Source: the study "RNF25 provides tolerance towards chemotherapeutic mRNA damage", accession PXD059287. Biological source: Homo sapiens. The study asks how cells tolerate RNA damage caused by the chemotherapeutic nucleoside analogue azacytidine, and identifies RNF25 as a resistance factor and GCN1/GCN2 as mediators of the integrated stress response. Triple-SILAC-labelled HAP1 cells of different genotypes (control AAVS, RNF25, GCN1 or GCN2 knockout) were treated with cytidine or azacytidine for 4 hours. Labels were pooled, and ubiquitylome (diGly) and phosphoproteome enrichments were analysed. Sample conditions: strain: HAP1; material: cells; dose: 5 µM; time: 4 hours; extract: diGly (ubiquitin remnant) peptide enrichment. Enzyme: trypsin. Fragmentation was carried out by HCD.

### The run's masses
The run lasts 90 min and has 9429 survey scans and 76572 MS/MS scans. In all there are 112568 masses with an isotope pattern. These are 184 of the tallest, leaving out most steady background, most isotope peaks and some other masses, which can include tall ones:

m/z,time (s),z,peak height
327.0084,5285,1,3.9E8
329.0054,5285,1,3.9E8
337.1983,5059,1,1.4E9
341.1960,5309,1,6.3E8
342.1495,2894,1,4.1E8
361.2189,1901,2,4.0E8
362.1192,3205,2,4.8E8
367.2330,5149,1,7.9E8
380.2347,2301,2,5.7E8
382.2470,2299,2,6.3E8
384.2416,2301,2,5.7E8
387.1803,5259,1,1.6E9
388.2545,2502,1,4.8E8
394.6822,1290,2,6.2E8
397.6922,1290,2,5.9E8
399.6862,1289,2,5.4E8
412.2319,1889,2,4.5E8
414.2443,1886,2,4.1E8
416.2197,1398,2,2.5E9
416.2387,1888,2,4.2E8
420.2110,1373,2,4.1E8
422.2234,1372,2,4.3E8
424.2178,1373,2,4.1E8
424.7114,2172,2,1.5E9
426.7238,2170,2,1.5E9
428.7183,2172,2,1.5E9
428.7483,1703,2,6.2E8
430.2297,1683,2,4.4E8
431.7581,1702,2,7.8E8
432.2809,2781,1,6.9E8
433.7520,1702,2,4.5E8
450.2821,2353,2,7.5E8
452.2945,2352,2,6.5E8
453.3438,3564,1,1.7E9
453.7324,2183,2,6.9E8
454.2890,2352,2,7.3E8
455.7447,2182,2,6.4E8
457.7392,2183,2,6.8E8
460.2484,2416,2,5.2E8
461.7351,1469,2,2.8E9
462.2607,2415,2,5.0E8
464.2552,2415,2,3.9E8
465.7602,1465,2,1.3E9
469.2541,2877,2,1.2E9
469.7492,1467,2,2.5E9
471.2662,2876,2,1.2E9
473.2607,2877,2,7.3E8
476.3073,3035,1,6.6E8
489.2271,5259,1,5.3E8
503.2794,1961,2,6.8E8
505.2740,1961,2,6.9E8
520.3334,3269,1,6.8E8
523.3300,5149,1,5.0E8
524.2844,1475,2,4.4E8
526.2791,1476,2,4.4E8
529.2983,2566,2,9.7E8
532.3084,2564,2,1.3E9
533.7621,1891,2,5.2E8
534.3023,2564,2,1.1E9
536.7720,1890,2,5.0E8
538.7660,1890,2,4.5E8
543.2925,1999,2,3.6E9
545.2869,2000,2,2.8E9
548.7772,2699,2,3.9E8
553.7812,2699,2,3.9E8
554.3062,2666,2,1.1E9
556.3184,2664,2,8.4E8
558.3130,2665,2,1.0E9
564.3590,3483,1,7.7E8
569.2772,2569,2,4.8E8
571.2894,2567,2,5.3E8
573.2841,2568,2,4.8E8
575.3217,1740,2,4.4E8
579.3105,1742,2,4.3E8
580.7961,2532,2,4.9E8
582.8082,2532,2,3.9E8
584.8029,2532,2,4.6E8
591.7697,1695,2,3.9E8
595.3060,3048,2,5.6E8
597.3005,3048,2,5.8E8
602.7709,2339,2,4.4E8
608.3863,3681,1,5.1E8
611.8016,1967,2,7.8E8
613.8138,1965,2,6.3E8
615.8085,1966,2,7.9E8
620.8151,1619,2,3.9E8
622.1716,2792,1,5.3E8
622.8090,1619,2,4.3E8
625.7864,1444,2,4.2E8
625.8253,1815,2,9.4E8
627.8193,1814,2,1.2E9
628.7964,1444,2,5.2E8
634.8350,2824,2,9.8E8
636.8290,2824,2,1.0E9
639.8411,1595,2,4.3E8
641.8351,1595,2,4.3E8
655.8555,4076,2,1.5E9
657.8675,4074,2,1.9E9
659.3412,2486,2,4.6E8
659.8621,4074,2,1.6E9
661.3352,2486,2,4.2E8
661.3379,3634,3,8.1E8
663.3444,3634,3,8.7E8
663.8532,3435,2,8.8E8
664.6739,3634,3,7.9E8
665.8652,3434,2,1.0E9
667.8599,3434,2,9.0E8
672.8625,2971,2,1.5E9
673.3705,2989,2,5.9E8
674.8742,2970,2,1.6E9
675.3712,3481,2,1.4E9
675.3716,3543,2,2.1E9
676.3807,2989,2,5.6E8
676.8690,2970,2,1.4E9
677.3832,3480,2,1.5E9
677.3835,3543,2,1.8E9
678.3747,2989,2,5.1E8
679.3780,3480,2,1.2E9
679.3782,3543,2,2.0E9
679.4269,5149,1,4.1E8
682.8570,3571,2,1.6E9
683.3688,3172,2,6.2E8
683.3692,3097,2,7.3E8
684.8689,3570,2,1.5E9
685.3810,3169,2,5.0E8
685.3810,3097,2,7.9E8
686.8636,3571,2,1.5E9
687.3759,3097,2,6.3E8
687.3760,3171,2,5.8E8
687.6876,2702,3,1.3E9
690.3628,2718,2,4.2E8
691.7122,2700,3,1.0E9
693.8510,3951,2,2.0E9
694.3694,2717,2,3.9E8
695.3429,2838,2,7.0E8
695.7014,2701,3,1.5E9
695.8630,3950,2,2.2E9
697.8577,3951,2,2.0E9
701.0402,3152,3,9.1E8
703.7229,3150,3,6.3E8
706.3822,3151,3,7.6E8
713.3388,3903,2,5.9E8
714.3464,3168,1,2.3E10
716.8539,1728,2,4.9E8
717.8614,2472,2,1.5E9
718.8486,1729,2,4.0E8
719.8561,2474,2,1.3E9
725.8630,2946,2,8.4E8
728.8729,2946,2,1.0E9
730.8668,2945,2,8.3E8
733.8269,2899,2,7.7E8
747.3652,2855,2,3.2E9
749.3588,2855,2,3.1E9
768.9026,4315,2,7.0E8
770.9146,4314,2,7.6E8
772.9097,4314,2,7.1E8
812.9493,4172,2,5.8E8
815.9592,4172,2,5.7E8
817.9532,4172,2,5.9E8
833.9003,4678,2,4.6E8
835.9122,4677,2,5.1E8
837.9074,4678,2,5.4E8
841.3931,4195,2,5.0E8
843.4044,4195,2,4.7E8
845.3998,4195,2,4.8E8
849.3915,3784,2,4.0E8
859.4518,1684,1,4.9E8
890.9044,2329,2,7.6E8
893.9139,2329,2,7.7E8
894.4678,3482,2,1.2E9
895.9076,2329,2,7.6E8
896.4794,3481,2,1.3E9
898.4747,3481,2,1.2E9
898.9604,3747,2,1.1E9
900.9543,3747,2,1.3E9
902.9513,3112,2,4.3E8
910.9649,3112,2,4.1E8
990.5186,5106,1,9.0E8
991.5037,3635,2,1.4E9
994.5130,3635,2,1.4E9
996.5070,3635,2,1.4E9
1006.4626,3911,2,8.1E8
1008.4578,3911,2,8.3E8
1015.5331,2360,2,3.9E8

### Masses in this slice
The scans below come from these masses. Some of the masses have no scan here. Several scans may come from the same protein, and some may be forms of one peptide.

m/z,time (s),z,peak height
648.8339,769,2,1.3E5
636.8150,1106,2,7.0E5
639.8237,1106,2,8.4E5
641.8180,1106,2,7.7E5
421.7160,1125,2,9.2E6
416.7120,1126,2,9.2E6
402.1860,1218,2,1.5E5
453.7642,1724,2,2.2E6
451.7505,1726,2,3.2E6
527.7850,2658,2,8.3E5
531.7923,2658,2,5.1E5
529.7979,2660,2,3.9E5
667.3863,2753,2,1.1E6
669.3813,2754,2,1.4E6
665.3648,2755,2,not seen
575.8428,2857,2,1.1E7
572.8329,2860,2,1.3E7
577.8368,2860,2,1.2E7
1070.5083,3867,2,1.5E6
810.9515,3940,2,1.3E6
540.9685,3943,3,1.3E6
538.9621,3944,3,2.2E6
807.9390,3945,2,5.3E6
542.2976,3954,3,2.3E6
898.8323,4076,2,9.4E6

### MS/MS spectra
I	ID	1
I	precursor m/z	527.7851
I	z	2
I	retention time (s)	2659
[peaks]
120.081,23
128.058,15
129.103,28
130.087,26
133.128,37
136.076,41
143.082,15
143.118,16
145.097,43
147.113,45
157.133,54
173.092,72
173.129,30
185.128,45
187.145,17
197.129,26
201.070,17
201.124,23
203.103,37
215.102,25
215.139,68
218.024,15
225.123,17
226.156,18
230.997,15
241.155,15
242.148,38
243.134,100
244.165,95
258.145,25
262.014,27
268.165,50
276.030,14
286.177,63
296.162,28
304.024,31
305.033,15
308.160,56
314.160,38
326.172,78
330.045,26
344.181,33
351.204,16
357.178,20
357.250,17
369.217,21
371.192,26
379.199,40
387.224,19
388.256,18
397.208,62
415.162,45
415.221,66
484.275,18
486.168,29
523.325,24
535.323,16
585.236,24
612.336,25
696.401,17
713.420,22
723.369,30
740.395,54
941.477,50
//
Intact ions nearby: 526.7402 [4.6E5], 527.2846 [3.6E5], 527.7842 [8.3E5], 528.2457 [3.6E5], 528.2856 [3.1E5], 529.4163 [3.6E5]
Possible sequences:
  IC[+125.0477]QEVLPK 0.90
Explained peaks:
244.165: y2
941.477: y7
147.113: y1
129.103: y1-H2O
130.087: y1-NH3
713.420: y6
226.156: y2-H2O
357.250: y3

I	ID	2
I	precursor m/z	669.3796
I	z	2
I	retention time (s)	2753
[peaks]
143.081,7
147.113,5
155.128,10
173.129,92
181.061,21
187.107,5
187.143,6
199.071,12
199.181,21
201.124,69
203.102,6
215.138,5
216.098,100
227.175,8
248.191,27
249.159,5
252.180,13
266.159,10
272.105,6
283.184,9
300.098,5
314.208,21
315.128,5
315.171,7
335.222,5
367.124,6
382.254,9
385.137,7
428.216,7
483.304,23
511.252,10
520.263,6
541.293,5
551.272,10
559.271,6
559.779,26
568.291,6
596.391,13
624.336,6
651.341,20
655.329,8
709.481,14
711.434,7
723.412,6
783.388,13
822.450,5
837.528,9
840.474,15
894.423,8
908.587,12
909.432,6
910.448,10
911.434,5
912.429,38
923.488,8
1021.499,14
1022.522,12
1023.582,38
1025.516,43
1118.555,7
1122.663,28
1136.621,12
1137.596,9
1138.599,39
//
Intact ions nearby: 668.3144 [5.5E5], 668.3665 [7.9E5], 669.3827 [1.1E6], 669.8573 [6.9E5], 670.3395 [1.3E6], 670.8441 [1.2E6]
Possible sequences:
  SQVDAQLLTVQK[Label:13C(6)15N(2)] 0.99
Explained peaks:
216.098: b2
1023.582: y9
1122.663: y10
483.304: y4
314.208: internal-LTV
709.481: y6
596.391: y5
199.071: b2-NH3
155.128: y1
266.159: y2-NH3
283.184: y2
382.254: y3
837.528: y7
428.216: internal-DAQL
315.171: b3
315.128: internal-DAQ

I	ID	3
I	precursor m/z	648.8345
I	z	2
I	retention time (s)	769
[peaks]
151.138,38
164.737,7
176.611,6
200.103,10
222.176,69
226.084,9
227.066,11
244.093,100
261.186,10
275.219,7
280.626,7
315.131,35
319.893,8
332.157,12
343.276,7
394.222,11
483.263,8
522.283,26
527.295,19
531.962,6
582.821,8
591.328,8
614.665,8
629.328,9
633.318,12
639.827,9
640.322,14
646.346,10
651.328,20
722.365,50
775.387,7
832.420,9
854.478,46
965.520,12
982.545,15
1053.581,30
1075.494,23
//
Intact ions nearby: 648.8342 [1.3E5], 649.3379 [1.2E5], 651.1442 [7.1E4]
Possible sequences: not identified

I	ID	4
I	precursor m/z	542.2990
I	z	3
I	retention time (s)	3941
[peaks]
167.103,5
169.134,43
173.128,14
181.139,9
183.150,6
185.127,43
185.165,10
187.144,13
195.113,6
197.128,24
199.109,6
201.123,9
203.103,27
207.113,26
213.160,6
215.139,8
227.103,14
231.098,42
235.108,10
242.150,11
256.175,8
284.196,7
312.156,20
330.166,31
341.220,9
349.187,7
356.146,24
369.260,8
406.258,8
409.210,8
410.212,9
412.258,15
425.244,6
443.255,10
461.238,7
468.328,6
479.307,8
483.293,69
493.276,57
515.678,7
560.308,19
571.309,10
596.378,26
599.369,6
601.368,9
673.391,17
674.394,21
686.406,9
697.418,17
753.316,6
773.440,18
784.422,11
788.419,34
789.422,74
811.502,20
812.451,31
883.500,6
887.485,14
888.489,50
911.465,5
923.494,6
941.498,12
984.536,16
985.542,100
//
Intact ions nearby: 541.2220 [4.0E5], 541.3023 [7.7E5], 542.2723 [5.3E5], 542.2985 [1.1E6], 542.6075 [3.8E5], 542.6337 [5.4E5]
Possible sequences:
  TEVIQLEDTLAQVR[Label:13C(6)15N(4)] 0.99
Explained peaks:
483.293: y4
185.127: y1
231.098: b2
812.451: y7
330.166: b3
203.103: a2
596.378: y5
312.156: b3-H2O
697.418: y6
412.258: y3
941.498: y8
242.150: y4 2+
443.255: b4
571.309: b5
341.220: internal-VIQ
284.196: y2
425.244: b4-H2O

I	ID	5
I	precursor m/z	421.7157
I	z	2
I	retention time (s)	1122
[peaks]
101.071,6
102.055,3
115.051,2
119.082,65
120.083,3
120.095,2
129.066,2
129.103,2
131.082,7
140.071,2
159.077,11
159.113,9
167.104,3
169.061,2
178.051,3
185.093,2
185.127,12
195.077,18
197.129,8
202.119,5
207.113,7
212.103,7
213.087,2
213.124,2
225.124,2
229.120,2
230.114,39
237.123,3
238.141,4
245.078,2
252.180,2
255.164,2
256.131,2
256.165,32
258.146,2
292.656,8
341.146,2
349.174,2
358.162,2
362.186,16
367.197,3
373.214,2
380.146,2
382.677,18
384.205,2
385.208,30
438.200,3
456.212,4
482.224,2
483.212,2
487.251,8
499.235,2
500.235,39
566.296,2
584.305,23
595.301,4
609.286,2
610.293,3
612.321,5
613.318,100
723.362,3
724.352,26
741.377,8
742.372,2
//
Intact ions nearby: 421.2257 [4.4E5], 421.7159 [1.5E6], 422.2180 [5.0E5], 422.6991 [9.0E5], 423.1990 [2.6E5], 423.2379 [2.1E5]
Possible sequences:
  TQLDEAR[Label:13C(6)15N(4)] 0.99
Explained peaks:
613.318: y5
500.235: y4
230.114: b2
256.165: y2
385.208: y3
724.352: y6-NH3
362.186: y6-H2O 2+
185.127: y1
741.377: y6
212.103: b2-H2O
101.071: imm(Q)
202.119: a2
723.362: y6-H2O
367.197: y3-H2O
102.055: imm(E)
245.078: internal-DE
482.224: y4-H2O
229.120: internal-LD
213.087: b2-NH3
483.212: y4-NH3
358.162: internal-LDE

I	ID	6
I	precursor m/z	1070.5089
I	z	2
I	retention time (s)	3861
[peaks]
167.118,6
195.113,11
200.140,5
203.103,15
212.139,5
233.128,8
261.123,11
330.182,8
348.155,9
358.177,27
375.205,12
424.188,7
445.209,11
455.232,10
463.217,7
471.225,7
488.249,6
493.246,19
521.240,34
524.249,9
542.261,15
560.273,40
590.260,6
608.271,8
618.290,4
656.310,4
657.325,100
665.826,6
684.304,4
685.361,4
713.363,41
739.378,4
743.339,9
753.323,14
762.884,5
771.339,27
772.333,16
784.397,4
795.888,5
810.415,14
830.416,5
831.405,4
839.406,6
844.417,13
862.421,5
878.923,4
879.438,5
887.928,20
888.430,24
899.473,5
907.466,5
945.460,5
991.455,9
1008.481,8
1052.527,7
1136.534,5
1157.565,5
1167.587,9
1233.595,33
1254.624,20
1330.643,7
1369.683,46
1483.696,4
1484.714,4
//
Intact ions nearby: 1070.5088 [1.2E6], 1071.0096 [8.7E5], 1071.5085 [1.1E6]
Possible sequences:
  YSPPYYPPFEK[GG]PPPYSP 0.99
Explained peaks:
657.325: y6
1369.683: y11
713.363: internal-PPFEK[GG]
560.273: y5
521.240: internal-PPYY
771.339: b6
358.177: internal-PPY
888.430: y14-NH3 2+
887.928: b14 2+
1254.624: y10-H2O
542.261: y5-H2O
203.103: y2
810.415: internal-PPFEK[GG]P
753.323: b6-H2O
261.123: internal-PY
445.209: b4
195.113: internal-PP
455.232: internal-PPPY
348.155: b3
743.339: a6
608.271: b5
233.128: internal-PY-CO
463.217: y4
471.225: internal-PPFE
424.188: internal-PYY
839.406: b13 2+
590.260: b5-H2O
167.118: internal-PP-CO
945.460: y15 2+
1157.565: y9-H2O
899.473: y7
878.923: b14-H2O 2+
618.290: internal-PPYYP
1483.696: b11

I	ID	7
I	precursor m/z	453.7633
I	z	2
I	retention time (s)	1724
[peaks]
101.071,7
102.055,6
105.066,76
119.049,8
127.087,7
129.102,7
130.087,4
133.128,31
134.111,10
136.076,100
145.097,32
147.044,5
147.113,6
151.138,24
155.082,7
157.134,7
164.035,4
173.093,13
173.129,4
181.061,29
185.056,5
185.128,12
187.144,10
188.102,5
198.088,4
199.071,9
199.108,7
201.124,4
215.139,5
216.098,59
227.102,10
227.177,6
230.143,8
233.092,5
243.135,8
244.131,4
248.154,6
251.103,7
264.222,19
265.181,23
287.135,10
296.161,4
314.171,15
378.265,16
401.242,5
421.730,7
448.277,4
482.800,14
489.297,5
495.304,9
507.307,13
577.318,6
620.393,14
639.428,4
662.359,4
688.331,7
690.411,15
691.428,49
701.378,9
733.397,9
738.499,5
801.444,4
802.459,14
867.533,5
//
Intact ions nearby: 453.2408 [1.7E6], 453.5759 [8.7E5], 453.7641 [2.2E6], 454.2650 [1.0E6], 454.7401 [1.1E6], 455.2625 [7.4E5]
Possible sequences:
  SQALELNK[Label:2H(4)] 0.99
Explained peaks:
216.098: b2
691.428: y6
133.128: y1-H2O
151.138: y1
265.181: y2
378.265: y3
314.171: internal-ALE
620.393: y5
802.459: y7-NH3
507.307: y4
134.111: y1-NH3
287.135: b3
199.071: b2-NH3
101.071: imm(Q)
102.055: imm(E)
248.154: y2-NH3
401.242: y7-H2O 2+
489.297: y4-H2O
188.102: a2
296.161: internal-ALE-H2O
198.088: b2-H2O

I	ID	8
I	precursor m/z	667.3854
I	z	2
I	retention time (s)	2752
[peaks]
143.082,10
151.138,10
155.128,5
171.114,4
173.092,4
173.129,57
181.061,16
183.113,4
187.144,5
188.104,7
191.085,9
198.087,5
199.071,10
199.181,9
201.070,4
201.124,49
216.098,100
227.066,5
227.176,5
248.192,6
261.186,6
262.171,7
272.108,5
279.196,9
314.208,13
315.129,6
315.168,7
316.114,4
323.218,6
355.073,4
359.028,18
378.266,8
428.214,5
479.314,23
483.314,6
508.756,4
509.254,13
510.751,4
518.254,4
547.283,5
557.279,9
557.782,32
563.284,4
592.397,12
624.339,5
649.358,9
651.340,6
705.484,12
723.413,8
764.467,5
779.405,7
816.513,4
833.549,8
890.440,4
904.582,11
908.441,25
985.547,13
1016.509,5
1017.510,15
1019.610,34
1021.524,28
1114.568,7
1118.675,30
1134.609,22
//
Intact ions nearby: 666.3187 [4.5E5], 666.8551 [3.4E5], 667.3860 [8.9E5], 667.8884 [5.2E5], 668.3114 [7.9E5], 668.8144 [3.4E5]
Against scan 2, the neutral mass is about 3.99 Da lighter. The peaks in common include that scan's b2 and b3. Moved by the same mass: that scan's y1 to 151.138, y2 to 279.196, y3 to 378.266, y4 to 479.314, y5 to 592.397.
Possible sequences:
  SQVDAQLLTVQK[Label:2H(4)] 0.99
Explained peaks:
216.098: b2
1019.610: y9
1118.675: y10
479.314: y4
314.208: internal-LTV
705.484: y6
592.397: y5
904.582: y8
199.071: b2-NH3
151.138: y1
279.196: y2
833.549: y7
378.266: y3
262.171: y2-NH3
315.168: b3
188.104: a2
315.129: internal-DAQ
261.186: y2-H2O
428.214: internal-DAQL
198.087: b2-H2O
816.513: y7-NH3

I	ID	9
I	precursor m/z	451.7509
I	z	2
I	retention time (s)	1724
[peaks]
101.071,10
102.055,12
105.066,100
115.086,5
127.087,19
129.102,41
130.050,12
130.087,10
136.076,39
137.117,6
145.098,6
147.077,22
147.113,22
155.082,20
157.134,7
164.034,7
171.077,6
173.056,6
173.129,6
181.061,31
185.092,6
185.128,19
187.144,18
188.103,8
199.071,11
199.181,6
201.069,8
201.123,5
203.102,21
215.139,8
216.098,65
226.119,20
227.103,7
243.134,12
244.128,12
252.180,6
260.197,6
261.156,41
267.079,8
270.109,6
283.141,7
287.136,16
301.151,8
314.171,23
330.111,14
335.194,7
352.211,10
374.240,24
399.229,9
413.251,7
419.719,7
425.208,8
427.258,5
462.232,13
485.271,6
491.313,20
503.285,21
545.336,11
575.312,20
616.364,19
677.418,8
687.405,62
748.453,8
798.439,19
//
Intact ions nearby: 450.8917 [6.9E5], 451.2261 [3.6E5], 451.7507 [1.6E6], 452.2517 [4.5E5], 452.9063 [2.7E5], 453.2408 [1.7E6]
Relative to scan 7, this peptide measures about 4.02 Da lighter. Shared peaks include that scan's b2 and b3. Moved by the same mass: that scan's y1 to 147.113, y2 to 261.156, y3 to 374.240, y4 to 503.285, y5 to 616.364.
Possible sequences:
  SQALELNK 0.99
Explained peaks:
216.098: b2
687.405: y6
129.102: y1-H2O
261.156: y2
374.240: y3
314.171: internal-ALE
147.113: y1
503.285: y4
616.364: y5
798.439: y7-NH3
287.136: b3
244.128: y2-NH3
102.055: imm(E)
199.071: b2-NH3
130.087: y1-NH3
101.071: imm(Q)
399.229: y7-H2O 2+
188.103: a2
485.271: y4-H2O
270.109: b3-NH3
427.258: internal-ALEL

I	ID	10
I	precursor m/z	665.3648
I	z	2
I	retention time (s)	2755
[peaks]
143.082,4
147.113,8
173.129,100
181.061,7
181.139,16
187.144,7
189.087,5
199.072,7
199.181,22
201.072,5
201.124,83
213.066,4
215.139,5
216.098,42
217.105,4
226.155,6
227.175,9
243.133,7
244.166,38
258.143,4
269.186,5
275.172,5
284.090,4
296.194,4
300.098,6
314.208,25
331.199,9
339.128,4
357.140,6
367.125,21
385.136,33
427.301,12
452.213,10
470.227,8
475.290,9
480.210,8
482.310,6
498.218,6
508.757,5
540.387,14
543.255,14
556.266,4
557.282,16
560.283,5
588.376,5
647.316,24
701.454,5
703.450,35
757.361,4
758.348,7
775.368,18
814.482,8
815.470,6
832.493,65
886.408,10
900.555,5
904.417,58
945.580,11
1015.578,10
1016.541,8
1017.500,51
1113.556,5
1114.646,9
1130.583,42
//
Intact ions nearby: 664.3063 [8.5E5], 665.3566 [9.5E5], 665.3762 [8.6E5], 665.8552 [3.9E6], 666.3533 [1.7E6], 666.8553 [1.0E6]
Relative to scan 8, the neutral mass is about 4.04 Da lighter. Shared peaks include that scan's b2. Shifted by that mass: scan 8's y6 to 701.454, y8 to 900.555, y9 to 1015.578, y10 to 1114.646.
Possible sequences:
  SQVDAQLLTVQK 0.90
Explained peaks:
216.098: b2
1015.578: y9
1114.646: y10
475.290: y4
147.113: y1
199.072: b2-NH3
900.555: y8
588.376: y5
275.172: y2
701.454: y6
258.143: y2-NH3

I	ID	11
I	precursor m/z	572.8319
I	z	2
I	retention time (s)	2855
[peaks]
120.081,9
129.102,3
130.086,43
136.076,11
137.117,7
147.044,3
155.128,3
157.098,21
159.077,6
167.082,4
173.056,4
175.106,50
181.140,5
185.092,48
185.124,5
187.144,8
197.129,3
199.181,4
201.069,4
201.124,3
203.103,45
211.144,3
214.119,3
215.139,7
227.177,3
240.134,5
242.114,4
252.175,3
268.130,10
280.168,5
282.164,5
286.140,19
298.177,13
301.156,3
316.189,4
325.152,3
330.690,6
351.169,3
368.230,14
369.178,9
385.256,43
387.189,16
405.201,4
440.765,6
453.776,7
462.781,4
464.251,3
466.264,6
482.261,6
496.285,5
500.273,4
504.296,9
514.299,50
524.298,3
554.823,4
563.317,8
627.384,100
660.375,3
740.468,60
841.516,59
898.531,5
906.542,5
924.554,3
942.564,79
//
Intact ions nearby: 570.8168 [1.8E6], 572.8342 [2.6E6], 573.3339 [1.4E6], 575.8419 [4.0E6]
Possible sequences:
  TTTTLIEPIR 0.99
Explained peaks:
627.384: y5
942.564: y8
740.468: y6
841.516: y7
514.299: y4
175.106: a2
185.092: b2-H2O
203.103: b2
385.256: y3
286.140: b3-H2O
387.189: b4-H2O
368.230: y3-NH3
298.177: internal-TTL-H2O
187.144: internal-TL-CO
215.139: internal-TL
496.285: y4-H2O
500.273: b5-H2O
462.781: y8-H2O 2+
405.201: b4
316.189: internal-TTL
199.181: internal-LI-CO
227.177: internal-LI
924.554: y8-H2O
197.129: internal-TL-H2O
211.144: internal-PI

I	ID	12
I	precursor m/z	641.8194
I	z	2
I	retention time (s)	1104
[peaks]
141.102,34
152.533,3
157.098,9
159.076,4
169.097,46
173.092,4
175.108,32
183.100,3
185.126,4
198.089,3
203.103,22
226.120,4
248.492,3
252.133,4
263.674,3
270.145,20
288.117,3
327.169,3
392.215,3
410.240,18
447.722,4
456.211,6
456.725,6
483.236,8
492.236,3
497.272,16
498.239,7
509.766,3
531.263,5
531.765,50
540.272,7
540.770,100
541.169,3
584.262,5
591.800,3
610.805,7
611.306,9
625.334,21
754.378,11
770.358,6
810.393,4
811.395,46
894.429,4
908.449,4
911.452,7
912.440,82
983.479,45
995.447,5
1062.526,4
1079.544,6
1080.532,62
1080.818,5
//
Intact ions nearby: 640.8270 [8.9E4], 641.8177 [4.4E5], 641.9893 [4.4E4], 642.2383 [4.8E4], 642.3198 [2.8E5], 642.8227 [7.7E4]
Possible sequences:
  TTPATGEQSPGAR[Label:13C(6)15N(4)] 0.99
Explained peaks:
540.770: y11 2+
912.440: y9
1080.532: y11
531.765: y11-H2O 2+
811.395: y8
169.097: internal-PA
983.479: y10
141.102: internal-PA-CO
175.108: a2
203.103: b2
625.334: y6
270.145: internal-TPA
410.240: y4
497.272: y5
754.378: y7
483.236: y10-H2O 2+
456.211: internal-PATGE
456.725: y9 2+
226.120: internal-PGA
159.076: internal-TG
894.429: y9-H2O
173.092: internal-AT
1062.526: y11-H2O
185.126: y1
252.133: internal-TPA-H2O
447.722: y9-H2O 2+
288.117: internal-TGE
327.169: internal-PATG

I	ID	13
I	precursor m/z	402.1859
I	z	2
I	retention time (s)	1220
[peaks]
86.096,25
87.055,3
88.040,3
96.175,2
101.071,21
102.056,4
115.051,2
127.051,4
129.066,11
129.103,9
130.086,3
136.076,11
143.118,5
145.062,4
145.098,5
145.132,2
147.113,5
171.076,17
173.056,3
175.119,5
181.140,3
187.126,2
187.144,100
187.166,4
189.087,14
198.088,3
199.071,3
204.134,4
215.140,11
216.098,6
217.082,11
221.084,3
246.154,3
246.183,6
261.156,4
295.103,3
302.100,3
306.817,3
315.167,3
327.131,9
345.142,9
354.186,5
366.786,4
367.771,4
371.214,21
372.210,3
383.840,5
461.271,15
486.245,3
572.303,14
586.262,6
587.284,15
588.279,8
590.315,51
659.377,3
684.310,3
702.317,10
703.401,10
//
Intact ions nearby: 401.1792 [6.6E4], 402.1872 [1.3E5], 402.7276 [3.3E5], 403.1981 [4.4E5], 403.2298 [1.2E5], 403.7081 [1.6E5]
Possible sequences:
  NTVC[+125.0477]GGK 0.90
Explained peaks:
129.103: y1-H2O
588.279: y5
216.098: b2
147.113: y1
204.134: y2
261.156: y3
87.055: a1
130.086: y1-NH3
199.071: b2-NH3
315.167: b3
198.088: b2-H2O

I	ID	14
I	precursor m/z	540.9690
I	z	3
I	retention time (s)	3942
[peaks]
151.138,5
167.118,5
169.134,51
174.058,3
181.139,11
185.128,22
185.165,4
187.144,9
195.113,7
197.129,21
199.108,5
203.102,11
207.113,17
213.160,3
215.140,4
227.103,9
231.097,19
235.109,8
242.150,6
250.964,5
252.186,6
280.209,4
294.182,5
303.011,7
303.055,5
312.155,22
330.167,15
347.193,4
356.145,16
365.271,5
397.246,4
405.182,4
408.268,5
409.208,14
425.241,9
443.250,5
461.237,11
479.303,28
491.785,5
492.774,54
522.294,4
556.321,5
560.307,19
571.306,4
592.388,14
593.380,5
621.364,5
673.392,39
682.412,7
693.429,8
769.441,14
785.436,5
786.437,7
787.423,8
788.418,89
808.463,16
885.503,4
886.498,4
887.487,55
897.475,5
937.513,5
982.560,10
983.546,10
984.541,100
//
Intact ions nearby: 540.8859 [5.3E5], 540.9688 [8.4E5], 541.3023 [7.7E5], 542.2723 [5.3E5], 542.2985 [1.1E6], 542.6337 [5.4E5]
Relative to scan 4, this peptide measures about 3.99 Da lighter. Recurring here: that scan's b2, b3, b4 and b5. Shifted by that mass: scan 4's y1 to 181.139, y2 to 280.209, y3 to 408.268, y4 to 479.303, y5 to 592.388.
Possible sequences:
  TEVIQLEDTLAQVR[Label:13C(6)] 0.99
Explained peaks:
479.303: y4
312.155: b3-H2O
231.097: b2
808.463: y7
330.167: b3
592.388: y5
203.102: a2
181.139: y1
425.241: b4-H2O
693.429: y6
443.250: b4
408.268: y3
937.513: y8
280.209: y2
571.306: b5

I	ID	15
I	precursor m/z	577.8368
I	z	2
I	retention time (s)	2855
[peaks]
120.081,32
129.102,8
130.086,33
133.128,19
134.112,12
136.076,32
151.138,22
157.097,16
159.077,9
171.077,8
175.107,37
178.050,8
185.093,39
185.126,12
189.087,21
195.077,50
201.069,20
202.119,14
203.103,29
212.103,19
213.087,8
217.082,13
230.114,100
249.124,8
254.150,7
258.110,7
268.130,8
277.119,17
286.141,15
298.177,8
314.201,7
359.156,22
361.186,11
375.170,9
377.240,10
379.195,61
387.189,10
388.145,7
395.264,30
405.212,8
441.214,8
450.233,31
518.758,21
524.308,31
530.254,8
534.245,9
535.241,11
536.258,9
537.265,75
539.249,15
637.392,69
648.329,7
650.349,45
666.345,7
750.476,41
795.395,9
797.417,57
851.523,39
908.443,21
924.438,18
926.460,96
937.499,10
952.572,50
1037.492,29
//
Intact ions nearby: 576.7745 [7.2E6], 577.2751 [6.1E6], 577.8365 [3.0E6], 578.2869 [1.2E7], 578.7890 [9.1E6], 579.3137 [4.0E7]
Relative to scan 11, the neutral mass is about 10.01 Da heavier. The peaks in common include scan 11's b2. Moved by the same mass: that scan's y3 to 395.264, y4 to 524.308, y5 to 637.392, y6 to 750.476, y7 to 851.523.
Possible sequences:
  TTTTLIEPIR[Label:13C(6)15N(4)] 0.99
Explained peaks:
637.392: y5
952.572: y8
750.476: y6
851.523: y7
185.093: b2-H2O
175.107: a2
524.308: y4
395.264: y3
203.103: b2
286.141: b3-H2O
185.126: y1
387.189: b4-H2O

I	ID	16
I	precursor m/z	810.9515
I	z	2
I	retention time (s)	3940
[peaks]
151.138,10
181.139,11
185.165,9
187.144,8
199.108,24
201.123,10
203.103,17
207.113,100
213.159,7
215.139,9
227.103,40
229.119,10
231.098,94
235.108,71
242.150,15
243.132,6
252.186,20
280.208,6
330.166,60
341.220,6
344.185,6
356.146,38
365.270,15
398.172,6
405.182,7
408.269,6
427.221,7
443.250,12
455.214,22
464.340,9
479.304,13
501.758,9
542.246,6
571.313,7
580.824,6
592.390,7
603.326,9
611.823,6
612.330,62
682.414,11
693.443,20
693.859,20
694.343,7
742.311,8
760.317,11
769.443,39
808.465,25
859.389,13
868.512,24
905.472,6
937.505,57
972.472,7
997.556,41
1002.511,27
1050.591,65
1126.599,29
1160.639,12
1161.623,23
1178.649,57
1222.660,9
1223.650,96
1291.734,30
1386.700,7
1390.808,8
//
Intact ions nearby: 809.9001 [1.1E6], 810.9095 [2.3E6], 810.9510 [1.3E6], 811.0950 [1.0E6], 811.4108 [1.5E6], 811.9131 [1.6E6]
The same neutral mass as scan 14, in a different charge state and at about the same time. The peaks in common include that scan's y1, y2, y3, y4, y5, y6, y7 and y8.
Possible sequences:
  TEVIQLEDTLAQVR[Label:13C(6)] 0.99
Explained peaks:
231.098: b2
1050.591: y9
330.166: b3
937.505: y8
1178.649: y10
1291.734: y11
808.465: y7
1161.623: y10-NH3
693.443: y6
203.103: a2
479.304: y4
1160.639: y10-H2O
443.250: b4
181.139: y1
1390.808: y12
592.390: y5
571.313: b5
341.220: internal-VIQ
408.269: y3
580.824: y10-H2O 2+
280.208: y2

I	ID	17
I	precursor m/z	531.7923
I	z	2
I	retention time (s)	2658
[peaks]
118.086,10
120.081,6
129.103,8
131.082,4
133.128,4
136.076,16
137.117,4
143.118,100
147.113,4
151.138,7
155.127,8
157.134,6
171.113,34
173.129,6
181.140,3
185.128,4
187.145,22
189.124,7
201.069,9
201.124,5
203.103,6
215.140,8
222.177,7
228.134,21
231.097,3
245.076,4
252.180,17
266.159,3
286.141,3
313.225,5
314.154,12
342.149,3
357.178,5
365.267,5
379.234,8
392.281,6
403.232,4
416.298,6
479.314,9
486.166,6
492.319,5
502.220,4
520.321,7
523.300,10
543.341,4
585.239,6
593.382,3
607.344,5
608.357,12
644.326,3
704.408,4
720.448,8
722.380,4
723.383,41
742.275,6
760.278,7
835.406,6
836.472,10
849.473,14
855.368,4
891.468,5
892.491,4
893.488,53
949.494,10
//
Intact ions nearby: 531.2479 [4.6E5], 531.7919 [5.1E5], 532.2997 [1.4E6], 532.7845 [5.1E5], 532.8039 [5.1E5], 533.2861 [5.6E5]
Relative to scan 1, the neutral mass is about 8.01 Da heavier. Shifted by that mass: scan 1's y1 to 155.127, y2 to 252.180, y3 to 365.267, y7 to 949.494.
Possible sequences:
  IC[+125.0477]QEVLPK[+8.0142] 0.85
  anything else 0.15
Explained peaks:
252.180: y2
314.154: a2
949.494: y7
155.127: y1
365.267: y3
137.117: y1-H2O
704.408: y6-NH3
593.382: y5
342.149: b2

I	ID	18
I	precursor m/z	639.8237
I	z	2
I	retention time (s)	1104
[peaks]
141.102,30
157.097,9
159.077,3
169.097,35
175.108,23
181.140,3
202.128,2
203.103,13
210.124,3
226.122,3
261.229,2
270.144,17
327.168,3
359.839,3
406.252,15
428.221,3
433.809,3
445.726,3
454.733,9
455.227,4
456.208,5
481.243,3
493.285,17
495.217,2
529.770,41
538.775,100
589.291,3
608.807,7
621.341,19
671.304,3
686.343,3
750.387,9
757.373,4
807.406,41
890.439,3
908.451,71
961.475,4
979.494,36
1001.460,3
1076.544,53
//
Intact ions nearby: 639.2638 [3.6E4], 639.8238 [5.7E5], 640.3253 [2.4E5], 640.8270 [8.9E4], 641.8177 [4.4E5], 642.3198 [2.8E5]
Against scan 12, the neutral mass is about 3.99 Da lighter. Shared peaks include scan 12's b2. Moved by the same mass: that scan's y1 to 181.140, y4 to 406.252, y5 to 493.285, y6 to 621.341, y7 to 750.387.
Possible sequences:
  TTPATGEQSPGAR[Label:13C(6)] 0.99
Explained peaks:
538.775: y11 2+
908.451: y9
1076.544: y11
807.406: y8
529.770: y11-H2O 2+
979.494: y10
169.097: internal-PA
141.102: internal-PA-CO
175.108: a2
621.341: y6
493.285: y5
270.144: internal-TPA
406.252: y4
203.103: b2
454.733: y9 2+
750.387: y7
456.208: internal-PATGE
961.475: y10-H2O
181.140: y1
327.168: internal-PATG
481.243: y10-H2O 2+
445.726: y9-H2O 2+
159.077: internal-TG
890.439: y9-H2O

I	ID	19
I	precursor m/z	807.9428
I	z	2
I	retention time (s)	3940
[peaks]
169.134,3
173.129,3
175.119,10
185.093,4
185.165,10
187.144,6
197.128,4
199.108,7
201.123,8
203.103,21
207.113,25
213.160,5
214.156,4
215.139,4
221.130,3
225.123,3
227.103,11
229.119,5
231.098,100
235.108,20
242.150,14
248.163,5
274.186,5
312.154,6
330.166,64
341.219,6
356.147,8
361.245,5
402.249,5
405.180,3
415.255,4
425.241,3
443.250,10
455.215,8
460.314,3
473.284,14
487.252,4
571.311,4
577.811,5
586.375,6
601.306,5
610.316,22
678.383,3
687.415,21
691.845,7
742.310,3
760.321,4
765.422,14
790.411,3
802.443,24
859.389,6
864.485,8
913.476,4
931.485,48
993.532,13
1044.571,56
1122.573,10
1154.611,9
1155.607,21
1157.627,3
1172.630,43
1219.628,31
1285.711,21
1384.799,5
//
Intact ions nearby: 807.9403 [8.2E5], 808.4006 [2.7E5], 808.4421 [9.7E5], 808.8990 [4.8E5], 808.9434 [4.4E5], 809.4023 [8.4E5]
Relative to scan 14, this peptide measures about 6.01 Da lighter. The peaks in common include scan 14's b2, b3, b4 and b5. Shifted by that mass: that scan's y1 to 175.119, y3 to 402.249, y4 to 473.284, y6 to 687.415, y7 to 802.443.
Possible sequences:
  TEVIQLEDTLAQVR 0.99
Explained peaks:
231.098: b2
330.166: b3
1044.571: y9
931.485: y8
1172.630: y10
802.443: y7
1285.711: y11
1155.607: y10-NH3
687.415: y6
203.103: a2
242.150: internal-IQ
473.284: y4
175.119: y1
185.165: internal-VI-CO
443.250: b4
1154.611: y10-H2O
201.123: internal-EV-CO
341.219: internal-VIQ
312.154: b3-H2O
187.144: internal-TL-CO
229.119: internal-EV
577.811: y10-H2O 2+
213.160: internal-VI
274.186: y2
402.249: y3
571.311: b5
913.476: y8-H2O
214.156: internal-IQ-CO
415.255: a4
197.128: internal-TL-H2O
215.139: internal-TL
425.241: b4-H2O
Another precursor seems to contribute: SFYPEEVSSMVLTK, 2+, precursor 808.90. Ions: b2 235.108, y2 248.163, y3 361.245, y4 460.314, y6 678.383, y7 765.422, y8 864.485, y9 993.532, y10 1122.573, y11 1219.628

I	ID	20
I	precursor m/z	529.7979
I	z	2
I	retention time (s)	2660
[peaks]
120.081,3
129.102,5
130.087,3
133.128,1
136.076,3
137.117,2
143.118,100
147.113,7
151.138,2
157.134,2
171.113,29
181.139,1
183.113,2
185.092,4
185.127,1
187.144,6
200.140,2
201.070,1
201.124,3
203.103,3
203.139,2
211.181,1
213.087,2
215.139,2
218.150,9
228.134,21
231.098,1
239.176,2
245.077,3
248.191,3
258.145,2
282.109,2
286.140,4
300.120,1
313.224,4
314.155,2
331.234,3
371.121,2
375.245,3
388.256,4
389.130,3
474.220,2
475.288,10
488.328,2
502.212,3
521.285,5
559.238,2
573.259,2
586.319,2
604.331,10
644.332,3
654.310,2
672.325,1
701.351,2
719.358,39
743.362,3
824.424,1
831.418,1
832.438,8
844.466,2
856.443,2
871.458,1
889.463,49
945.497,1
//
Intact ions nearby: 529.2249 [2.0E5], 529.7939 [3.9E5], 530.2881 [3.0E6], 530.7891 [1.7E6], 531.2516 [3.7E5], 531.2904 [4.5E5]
Possible sequences:
  LTQELQQAK 0.25
  IC[Nethylmaleimide]QEVLPK[Label:2H(4)] 0.10
  anything else 0.65
Explained peaks under the best match:
218.150: y2
147.113: y1
187.144: a2
129.102: y1-H2O
521.285: parent-NH3 2+
130.087: y1-NH3
201.124: y2-NH3
215.139: b2
200.140: y2-H2O
945.497: y8
824.424: b7-NH3

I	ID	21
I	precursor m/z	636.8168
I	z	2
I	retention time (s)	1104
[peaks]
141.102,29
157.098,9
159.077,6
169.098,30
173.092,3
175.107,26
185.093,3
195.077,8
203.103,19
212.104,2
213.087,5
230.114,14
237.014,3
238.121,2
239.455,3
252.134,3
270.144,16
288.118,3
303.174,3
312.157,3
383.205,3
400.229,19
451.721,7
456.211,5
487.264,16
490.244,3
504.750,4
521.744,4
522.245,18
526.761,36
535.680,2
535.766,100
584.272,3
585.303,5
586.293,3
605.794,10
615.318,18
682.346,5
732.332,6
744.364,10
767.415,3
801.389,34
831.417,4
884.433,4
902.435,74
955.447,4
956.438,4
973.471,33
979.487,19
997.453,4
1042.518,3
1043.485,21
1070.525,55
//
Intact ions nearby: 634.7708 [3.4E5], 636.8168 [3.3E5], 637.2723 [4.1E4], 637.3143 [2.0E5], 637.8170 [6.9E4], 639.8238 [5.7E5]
Relative to scan 18, this peptide measures about 6.01 Da lighter. The peaks in common include that scan's b2. Moved by the same mass: that scan's y4 to 400.229, y5 to 487.264, y6 to 615.318, y7 to 744.364, y8 to 801.389.
Possible sequences:
  TTPATGEQSPGAR 0.99
Explained peaks:
535.766: y11 2+
902.435: y9
1070.525: y11
526.761: y11-H2O 2+
801.389: y8
973.471: y10
169.098: internal-PA
141.102: internal-PA-CO
175.107: a2
203.103: b2
400.229: y4
615.318: y6
270.144: internal-TPA
487.264: y5
230.114: internal-ATG
744.364: y7
451.721: y9 2+
159.077: internal-TG
456.211: internal-PATGE
884.433: y9-H2O
956.438: y10-NH3
288.118: internal-TGE
185.093: b2-H2O
586.293: y12 2+
383.205: y4-NH3
173.092: internal-AT
303.174: y3
252.134: internal-TPA-H2O
584.272: internal-PATGEQ
212.104: internal-ATG-H2O

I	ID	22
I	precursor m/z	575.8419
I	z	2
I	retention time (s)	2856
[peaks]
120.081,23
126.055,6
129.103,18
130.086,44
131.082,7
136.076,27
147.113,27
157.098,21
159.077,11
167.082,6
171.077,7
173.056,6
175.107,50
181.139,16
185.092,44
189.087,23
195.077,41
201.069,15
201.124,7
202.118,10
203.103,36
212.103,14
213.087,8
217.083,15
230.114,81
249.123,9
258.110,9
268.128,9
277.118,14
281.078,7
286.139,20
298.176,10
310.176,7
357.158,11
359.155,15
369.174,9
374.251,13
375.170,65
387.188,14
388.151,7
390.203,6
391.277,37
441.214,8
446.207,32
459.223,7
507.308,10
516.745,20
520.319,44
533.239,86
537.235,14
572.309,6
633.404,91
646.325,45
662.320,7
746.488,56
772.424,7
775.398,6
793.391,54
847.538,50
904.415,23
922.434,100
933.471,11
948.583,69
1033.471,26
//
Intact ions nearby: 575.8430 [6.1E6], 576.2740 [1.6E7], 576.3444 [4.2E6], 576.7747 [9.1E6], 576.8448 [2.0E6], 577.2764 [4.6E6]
Relative to scan 11, the neutral mass is about 6.02 Da heavier. Shared peaks include scan 11's b2. Shifted by that mass: that scan's y3 to 391.277, y4 to 520.319, y5 to 633.404, y6 to 746.488, y7 to 847.538.
Possible sequences:
  TTTTLIEPIR[Label:13C(6)] 0.99
Explained peaks:
633.404: y5
948.583: y8
746.488: y6
175.107: a2
847.538: y7
185.092: b2-H2O
520.319: y4
391.277: y3
203.103: b2
286.139: b3-H2O
181.139: y1
387.188: b4-H2O
374.251: y3-NH3

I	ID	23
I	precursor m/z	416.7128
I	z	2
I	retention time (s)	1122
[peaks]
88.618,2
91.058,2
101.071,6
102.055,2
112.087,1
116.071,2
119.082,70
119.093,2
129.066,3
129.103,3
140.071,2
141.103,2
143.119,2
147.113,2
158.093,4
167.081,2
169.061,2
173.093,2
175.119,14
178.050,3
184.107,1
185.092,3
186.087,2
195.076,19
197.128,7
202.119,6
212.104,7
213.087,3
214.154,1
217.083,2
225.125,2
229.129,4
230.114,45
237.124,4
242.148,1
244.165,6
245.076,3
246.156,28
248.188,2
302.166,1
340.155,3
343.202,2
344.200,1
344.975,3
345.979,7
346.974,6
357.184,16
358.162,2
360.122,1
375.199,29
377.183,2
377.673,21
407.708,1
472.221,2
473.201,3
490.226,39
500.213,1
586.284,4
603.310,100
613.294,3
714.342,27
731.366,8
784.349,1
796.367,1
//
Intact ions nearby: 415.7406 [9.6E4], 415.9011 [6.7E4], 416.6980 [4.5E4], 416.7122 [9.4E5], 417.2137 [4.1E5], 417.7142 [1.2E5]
Relative to scan 5, the neutral mass is about 10.01 Da lighter. The peaks in common include that scan's b2. Shifted by that mass: that scan's y1 to 175.119, y2 to 246.156, y3 to 375.199, y4 to 490.226, y5 to 603.310.
Possible sequences:
  TQLDEAR 0.99
Explained peaks:
603.310: y5
230.114: b2
490.226: y4
375.199: y3
246.156: y2
714.342: y6-NH3
357.184: y3-H2O
175.119: y1
731.366: y6
212.104: b2-H2O
101.071: imm(Q)
202.119: a2
158.093: y1-NH3
586.284: y5-NH3
229.129: y2-NH3
213.087: b2-NH3
473.201: y4-NH3
245.076: internal-DE
358.162: internal-LDE
102.055: imm(E)
217.083: internal-DE-CO
407.708: parent-H2O 2+
242.148: internal-QL
214.154: internal-QL-CO
112.087: imm(R-NH3)

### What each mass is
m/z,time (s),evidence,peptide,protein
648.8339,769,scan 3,unlabelled,-
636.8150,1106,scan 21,TTPATGEQSPGAR,WWP2
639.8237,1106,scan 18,TTPATGEQSPGAR[Label:13C(6)],WWP2
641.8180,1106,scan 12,TTPATGEQSPGAR[Label:13C(6)15N(4)],WWP2
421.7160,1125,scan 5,TQLDEAR[Label:13C(6)15N(4)],RNF40
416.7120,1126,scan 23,TQLDEAR,RNF40
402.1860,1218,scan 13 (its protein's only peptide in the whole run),NTVC[+125.0477]GGK,ATG2B (rests on one peptide)
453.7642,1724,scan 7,SQALELNK[Label:2H(4)],RNF40
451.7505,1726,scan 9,SQALELNK,RNF40
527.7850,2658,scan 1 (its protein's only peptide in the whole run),IC[+125.0477]QEVLPK,NIPSNAP2 (rests on one peptide)
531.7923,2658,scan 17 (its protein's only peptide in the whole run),IC[+125.0477]QEVLPK[+8.0142],NIPSNAP2 (rests on one peptide)
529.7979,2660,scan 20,LTQELQQAK (only a guess),-
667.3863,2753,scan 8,SQVDAQLLTVQK[Label:2H(4)],RNF40
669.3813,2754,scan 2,SQVDAQLLTVQK[Label:13C(6)15N(2)],RNF40
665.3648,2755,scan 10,SQVDAQLLTVQK,RNF40
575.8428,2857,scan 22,TTTTLIEPIR[Label:13C(6)],RNF40
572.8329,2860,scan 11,TTTTLIEPIR,RNF40
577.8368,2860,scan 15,TTTTLIEPIR[Label:13C(6)15N(4)],RNF40
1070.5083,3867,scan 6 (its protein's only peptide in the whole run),YSPPYYPPFEK[GG]PPPYSP,TMEM255A (rests on one peptide)
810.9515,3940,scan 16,TEVIQLEDTLAQVR[Label:13C(6)],RNF40 (or a close relative)
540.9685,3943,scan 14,TEVIQLEDTLAQVR[Label:13C(6)],RNF40 (or a close relative)
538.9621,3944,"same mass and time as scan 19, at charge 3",TEVIQLEDTLAQVR,RNF40 (or a close relative)
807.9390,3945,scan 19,TEVIQLEDTLAQVR,RNF40 (or a close relative)
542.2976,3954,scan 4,TEVIQLEDTLAQVR[Label:13C(6)15N(4)],RNF40 (or a close relative)
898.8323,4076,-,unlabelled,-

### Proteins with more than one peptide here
- Scans 2, 4, 5, 7, 8, 9, 10, 11, 14, 15, 16, 19, 22 and 23: 5 peptides of E3 ubiquitin-protein ligase BRE1B (RNF40, O75150). These scans cover residues 28-37, 407-413, 443-456, 819-830 and 853-860 of its 1001 residues. 1 of the peptides could also come from a close relative.